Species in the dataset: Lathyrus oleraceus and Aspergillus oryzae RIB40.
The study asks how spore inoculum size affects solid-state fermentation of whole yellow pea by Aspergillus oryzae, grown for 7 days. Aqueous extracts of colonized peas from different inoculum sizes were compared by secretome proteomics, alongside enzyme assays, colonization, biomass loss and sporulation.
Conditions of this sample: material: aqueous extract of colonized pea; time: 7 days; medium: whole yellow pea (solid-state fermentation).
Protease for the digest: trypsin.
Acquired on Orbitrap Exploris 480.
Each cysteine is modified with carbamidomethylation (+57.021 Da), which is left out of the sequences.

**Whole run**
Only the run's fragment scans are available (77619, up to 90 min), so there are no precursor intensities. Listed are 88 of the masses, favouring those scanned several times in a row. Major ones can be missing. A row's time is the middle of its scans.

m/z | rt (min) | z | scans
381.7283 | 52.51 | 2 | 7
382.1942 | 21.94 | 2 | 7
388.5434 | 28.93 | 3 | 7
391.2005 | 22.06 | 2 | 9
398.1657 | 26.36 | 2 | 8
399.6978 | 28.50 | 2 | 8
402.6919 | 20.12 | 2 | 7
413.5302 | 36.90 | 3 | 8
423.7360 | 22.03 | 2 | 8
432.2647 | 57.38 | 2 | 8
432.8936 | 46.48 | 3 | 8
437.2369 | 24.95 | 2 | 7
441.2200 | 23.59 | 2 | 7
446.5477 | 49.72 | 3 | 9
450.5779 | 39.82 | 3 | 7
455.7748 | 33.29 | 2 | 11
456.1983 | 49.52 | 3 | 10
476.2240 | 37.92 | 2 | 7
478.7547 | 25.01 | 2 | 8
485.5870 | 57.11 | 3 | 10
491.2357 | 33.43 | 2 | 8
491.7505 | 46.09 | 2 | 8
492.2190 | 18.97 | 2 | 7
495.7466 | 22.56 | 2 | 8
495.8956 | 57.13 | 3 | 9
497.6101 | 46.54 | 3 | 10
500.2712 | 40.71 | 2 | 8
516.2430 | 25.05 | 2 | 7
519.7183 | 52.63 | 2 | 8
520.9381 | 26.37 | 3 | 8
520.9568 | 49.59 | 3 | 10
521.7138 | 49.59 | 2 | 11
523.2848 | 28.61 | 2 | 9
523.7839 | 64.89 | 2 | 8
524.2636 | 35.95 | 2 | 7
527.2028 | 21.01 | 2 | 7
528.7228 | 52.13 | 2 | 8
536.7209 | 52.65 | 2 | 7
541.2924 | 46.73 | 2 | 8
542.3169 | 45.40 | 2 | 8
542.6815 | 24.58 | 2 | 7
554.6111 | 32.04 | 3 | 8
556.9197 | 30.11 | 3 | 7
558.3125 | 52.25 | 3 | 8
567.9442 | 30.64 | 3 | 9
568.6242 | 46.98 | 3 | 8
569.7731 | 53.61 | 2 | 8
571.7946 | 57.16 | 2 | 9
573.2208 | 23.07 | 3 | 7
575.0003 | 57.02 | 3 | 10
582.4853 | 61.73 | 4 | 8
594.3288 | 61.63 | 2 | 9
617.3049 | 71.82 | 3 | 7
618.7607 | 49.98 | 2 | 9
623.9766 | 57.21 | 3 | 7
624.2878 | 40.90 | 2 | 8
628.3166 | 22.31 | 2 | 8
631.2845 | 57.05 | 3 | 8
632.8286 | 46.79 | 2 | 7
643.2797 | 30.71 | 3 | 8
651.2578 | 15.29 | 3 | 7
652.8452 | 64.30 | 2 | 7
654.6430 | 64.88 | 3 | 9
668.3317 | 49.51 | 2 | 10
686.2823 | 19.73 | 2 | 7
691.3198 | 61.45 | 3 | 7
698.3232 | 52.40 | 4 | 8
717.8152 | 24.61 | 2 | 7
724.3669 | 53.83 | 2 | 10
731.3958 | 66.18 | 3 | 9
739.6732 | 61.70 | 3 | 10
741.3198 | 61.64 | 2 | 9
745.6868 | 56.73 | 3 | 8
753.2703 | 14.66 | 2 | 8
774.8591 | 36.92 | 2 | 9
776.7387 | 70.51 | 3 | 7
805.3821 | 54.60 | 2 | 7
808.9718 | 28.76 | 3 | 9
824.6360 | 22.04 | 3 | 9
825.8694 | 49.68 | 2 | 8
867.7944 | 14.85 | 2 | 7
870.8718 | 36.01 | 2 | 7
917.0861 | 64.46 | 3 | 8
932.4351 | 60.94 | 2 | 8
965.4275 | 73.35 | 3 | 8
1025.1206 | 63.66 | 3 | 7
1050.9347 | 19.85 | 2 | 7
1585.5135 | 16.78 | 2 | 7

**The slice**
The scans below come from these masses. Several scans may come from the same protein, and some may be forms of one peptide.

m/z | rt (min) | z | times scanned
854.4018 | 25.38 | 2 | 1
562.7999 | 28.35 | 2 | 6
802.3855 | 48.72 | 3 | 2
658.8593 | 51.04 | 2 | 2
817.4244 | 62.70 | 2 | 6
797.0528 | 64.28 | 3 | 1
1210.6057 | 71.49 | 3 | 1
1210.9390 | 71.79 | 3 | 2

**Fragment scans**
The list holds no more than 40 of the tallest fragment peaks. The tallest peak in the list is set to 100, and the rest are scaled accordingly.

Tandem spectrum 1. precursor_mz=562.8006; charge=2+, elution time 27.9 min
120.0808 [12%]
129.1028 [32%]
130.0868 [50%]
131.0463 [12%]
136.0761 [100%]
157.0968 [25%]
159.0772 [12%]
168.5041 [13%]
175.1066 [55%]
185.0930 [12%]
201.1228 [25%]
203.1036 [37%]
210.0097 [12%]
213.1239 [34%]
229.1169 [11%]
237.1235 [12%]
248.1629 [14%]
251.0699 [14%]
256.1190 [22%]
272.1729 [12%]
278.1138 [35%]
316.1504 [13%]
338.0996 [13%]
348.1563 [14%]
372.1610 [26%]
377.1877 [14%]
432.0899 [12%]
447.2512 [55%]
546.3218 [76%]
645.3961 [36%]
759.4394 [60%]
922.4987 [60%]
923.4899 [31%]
Fragment ions:
136.0761	immonium Y
546.3218	y5
759.4394	y7
922.4987	y8
175.1066	a2
447.2512	y4
130.0868	y1-17
203.1036	b2
645.3961	y6
278.1138	int YN
129.1028	y1-18
248.1629	y2
348.1563	b3-18
185.0930	b2-18
Suggested sequence: TTYNVVAQTK (0.99)
From: probable leucine aminopeptidase 2 (lap2, Q2ULM2)

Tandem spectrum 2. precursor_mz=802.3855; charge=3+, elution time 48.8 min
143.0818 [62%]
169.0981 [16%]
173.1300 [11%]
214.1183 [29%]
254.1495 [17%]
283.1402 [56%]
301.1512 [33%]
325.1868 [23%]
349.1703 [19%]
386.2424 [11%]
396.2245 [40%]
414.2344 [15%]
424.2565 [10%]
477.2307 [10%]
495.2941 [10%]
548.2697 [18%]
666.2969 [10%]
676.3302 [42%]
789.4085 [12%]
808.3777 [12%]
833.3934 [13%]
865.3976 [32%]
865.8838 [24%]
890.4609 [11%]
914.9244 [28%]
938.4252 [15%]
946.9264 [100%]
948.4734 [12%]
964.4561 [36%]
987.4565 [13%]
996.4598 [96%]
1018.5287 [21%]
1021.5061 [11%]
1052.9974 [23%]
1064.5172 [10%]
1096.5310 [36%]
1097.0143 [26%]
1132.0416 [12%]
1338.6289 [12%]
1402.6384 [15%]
Fragment ions: none made
Suggested sequence: not identified

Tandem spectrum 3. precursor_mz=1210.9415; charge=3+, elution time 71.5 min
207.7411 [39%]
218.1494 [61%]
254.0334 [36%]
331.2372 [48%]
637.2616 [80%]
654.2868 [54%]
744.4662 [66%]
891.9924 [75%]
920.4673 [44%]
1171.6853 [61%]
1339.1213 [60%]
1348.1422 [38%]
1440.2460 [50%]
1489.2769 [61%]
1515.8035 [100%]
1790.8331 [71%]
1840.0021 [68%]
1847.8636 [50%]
Fragment ions:
1515.8035	y15
637.2616	b7-17
891.9924	y18^2
1790.8331	b19
1840.0021	y19
744.4662	y7
1171.6853	y12
218.1494	y2
654.2868	b7
1847.8636	b20
331.2372	y3
920.4673	b10-17
Suggested sequence: GGDPNNVVALGGHTDSVEAGPGINDDGSGIISNLVIAK picked at isotope +1 (0.60)
From: probable leucine aminopeptidase 2 (lap2, Q2ULM2), if the peptide is right

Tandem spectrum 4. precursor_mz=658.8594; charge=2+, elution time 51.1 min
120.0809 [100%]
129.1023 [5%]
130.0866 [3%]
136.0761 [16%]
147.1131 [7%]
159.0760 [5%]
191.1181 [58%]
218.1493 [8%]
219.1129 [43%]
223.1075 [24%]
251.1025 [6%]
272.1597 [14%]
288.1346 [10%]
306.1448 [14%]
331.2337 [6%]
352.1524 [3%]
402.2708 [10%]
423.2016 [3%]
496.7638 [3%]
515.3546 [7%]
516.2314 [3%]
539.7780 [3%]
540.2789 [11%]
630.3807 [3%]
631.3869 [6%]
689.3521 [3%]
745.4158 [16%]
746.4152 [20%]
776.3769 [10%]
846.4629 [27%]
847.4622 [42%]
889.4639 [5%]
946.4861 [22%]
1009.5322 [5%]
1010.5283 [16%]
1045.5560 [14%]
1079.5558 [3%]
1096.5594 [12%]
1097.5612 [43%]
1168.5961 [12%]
Fragment ions:
946.4861	y9
1045.5560	y10
272.1597	b3
776.3769	y7
147.1131	y1
159.0760	b2
129.1023	y1-18
889.4639	y8
689.3521	y6
130.0866	y1-17
Suggested sequence: SAIVGISLEDGQK (0.90)
From: probable leucine aminopeptidase 2 (lap2, Q2ULM2)

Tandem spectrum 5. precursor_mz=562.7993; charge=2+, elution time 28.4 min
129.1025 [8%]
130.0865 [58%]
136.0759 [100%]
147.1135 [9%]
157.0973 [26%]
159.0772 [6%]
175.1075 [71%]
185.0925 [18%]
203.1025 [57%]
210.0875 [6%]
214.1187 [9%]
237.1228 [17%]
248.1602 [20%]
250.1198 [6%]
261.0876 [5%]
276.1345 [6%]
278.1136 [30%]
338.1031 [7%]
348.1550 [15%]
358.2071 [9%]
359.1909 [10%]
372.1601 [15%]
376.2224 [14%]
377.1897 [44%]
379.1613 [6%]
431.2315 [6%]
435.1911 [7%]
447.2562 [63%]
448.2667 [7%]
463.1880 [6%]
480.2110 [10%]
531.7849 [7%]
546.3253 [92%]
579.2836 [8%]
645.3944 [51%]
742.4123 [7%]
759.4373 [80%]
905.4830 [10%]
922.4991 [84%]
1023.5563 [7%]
Same precursor as scan 1 and at about the same time. Shared peaks include that scan's b2, y2, y4, y5, y6, y7 and y8.
Fragment ions:
136.0759	immonium Y
546.3253	y5
922.4991	y8
759.4373	y7
175.1075	a2
447.2562	y4
130.0865	y1-17
203.1025	b2
645.3944	y6
278.1136	int YN
248.1602	y2
185.0925	b2-18
348.1550	b3-18
376.2224	y3
480.2110	b4
905.4830	y8-17
359.1909	y3-17
214.1187	int NV
147.1135	y1
358.2071	y3-18
579.2836	b5
129.1025	y1-18
1023.5563	y9
742.4123	y7-17
250.1198	int YN-28
379.1613	int TYN
463.1880	b4-17
Suggested sequence: TTYNVVAQTK (0.99)
From: probable leucine aminopeptidase 2 (lap2, Q2ULM2)

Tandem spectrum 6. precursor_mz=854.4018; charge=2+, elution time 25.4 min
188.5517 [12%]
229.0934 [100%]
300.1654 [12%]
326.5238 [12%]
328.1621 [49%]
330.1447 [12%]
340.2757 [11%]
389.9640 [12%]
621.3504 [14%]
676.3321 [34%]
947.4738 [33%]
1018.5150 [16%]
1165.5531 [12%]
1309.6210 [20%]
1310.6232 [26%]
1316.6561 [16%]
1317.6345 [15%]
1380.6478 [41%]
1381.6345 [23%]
Fragment ions:
229.0934	b2
328.1621	b3
1380.6478	y15
676.3321	y7
947.4738	y10
1310.6232	y14 M+1
1309.6210	y14
1018.5150	y11
1165.5531	y12
300.1654	a3
Suggested sequence: NNVAGSM(+15.99)AGTLGAAQSDK (0.90)
From: probable leucine aminopeptidase 2 (lap2, Q2ULM2)

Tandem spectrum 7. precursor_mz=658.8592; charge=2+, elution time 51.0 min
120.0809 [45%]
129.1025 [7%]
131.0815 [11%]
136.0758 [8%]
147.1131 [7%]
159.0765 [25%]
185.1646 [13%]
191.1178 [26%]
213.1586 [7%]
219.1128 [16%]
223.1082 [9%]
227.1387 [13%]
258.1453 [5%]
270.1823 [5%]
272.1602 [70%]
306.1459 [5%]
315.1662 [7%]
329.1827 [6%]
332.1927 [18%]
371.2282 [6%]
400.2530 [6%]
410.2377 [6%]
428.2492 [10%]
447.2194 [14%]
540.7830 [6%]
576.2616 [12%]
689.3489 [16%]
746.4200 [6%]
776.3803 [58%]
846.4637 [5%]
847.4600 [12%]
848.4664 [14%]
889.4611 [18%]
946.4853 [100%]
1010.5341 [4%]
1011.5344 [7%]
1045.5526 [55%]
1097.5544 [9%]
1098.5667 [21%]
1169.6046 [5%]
The same precursor as scan 4 and at about the same time. The peaks in common include that scan's b2, b3, y1, y6, y7, y8, y9 and y10.
Fragment ions:
946.4853	y9
272.1602	b3
776.3803	y7
1045.5526	y10
159.0765	b2
332.1927	y3
889.4611	y8
689.3489	y6
447.2194	y4
185.1646	int IV-28
576.2616	y5
131.0815	a2
428.2492	b5
147.1131	y1
315.1662	y3-17
213.1586	int IV
129.1025	y1-18
371.2282	b4
400.2530	a5
410.2377	b5-18
258.1453	y2-17
270.1823	int IVG
Suggested sequence: SAIVGISLEDGQK (0.99)
From: probable leucine aminopeptidase 2 (lap2, Q2ULM2)

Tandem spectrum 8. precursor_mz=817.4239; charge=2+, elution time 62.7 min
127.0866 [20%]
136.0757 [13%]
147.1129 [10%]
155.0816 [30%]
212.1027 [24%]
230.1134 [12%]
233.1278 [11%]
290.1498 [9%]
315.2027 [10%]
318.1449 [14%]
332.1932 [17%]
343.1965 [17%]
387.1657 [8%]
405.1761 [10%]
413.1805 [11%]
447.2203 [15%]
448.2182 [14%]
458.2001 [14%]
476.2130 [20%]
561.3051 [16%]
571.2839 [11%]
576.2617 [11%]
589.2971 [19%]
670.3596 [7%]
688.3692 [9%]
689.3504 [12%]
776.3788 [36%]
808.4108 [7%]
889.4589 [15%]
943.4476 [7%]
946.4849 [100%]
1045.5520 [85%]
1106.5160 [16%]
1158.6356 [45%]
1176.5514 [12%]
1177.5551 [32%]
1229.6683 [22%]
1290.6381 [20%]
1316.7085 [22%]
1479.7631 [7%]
Relative to scan 4, this peptide measures about 317.13 Da heavier. The peaks in common include scan 4's y1, y6, y7, y8, y9 and y10. Shifted by that mass: scan 4's b2 to 476.2130 (b5 here), b3 to 589.2971 (b6 here).
Fragment ions:
946.4849	y9
1045.5520	y10
1158.6356	y11
776.3788	y7
155.0816	b2
1229.6683	y12
1316.7085	y13
476.2130	b5
127.0866	a2
589.2971	b6
332.1932	y3
561.3051	a6
447.2203	y4
889.4589	y8
458.2001	b5-18
318.1449	b3
448.2182	a5
136.0757	immonium Y
689.3504	y6
571.2839	b6-18
576.2617	y5
147.1129	y1
405.1761	b4
688.3692	b7
290.1498	a3
387.1657	b4-18
1479.7631	y14
670.3596	b7-18
Suggested sequence: GPYSAIVGISLEDGQK (0.99)
From: probable leucine aminopeptidase 2 (lap2, Q2ULM2)

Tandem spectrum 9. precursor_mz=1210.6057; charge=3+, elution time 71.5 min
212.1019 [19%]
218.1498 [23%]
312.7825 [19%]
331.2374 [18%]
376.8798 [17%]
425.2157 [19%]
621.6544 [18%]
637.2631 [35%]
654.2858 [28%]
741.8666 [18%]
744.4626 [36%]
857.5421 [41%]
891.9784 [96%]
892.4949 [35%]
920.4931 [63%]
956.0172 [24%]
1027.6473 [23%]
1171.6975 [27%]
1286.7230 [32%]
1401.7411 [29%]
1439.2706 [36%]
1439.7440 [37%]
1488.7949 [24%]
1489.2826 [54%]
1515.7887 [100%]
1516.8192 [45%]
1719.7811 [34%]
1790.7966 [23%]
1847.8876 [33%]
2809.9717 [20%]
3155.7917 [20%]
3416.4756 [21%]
Fragment ions:
1515.7887	y15
891.9784	y18^2
920.4931	y19^2
857.5421	y8
744.4626	y7
637.2631	b7-17
1719.7811	b18
1847.8876	b20
1286.7230	y13
1401.7411	y14
654.2858	b7
1171.6975	y12
1488.7949	y31^2
956.0172	y20^2
1027.6473	y10
218.1498	y2
1790.7966	b19
212.1019	int PN
425.2157	int PNNV
331.2374	y3
Suggested sequence: GGDPNNVVALGGHTDSVEAGPGINDDGSGIISNLVIAK (0.90)
From: probable leucine aminopeptidase 2 (lap2, Q2ULM2)

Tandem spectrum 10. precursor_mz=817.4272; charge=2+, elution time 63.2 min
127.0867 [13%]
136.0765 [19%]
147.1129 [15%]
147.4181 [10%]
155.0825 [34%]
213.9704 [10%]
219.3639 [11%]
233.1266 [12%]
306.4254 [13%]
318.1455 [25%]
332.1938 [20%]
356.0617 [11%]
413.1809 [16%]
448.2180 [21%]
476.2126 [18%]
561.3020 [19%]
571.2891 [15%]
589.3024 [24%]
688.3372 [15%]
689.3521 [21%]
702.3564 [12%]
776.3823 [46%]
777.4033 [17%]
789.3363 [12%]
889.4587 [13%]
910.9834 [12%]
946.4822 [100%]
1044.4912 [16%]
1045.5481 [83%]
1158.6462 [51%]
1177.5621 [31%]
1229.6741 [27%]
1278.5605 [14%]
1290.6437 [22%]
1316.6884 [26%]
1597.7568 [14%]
The same precursor as scan 8 and at about the same time. Shared peaks include scan 8's y6, y7, y8, y9, y10, y11, y12 and y13.
Fragment ions:
946.4822	y9
1045.5481	y10
1158.6462	y11
776.3823	y7
155.0825	b2
1229.6741	y12
1316.6884	y13
318.1455	b3
589.3024	b6
689.3521	y6
448.2180	a5
332.1938	y3
136.0765	immonium Y
561.3020	a6
476.2126	b5
571.2891	b6-18
147.1129	y1
127.0867	a2
889.4587	y8
Suggested sequence: GPYSAIVGISLEDGQK (0.99)
From: probable leucine aminopeptidase 2 (lap2, Q2ULM2)

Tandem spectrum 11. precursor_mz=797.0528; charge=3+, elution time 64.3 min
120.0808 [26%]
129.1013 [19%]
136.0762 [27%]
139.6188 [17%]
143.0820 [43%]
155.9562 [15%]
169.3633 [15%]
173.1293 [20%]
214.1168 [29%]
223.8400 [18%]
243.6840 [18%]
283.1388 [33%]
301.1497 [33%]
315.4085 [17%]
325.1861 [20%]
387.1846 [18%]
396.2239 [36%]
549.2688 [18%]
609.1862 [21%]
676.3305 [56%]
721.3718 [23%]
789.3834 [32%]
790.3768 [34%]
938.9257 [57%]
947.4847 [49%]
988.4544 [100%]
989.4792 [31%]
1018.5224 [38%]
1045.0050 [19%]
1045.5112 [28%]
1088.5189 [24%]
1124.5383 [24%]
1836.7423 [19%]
Fragment ions: none made
Suggested sequence: no confident match

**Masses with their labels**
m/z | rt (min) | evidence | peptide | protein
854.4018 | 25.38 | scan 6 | NNVAGSM(+15.99)AGTLGAAQSDK | lap2
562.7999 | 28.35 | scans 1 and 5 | TTYNVVAQTK | lap2
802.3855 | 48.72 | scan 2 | unassigned | -
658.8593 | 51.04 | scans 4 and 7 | SAIVGISLEDGQK | lap2
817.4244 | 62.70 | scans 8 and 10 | GPYSAIVGISLEDGQK | lap2
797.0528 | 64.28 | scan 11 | unassigned | -
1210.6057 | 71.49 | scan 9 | GGDPNNVVALGGHTDSVEAGPGINDDGSGIISNLVIAK | lap2
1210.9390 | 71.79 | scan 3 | GGDPNNVVALGGHTDSVEAGPGINDDGSGIISNLVIAK picked at isotope +1 (uncertain) | lap2, if the peptide is right

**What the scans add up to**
- Scans 1, 4, 5, 6, 7, 8, 9 and 10: 5 peptides of probable leucine aminopeptidase 2 (lap2, Q2ULM2). These scans cover residues 169-202 and 226-273 of its 496 residues. Scan 3 may belong here too.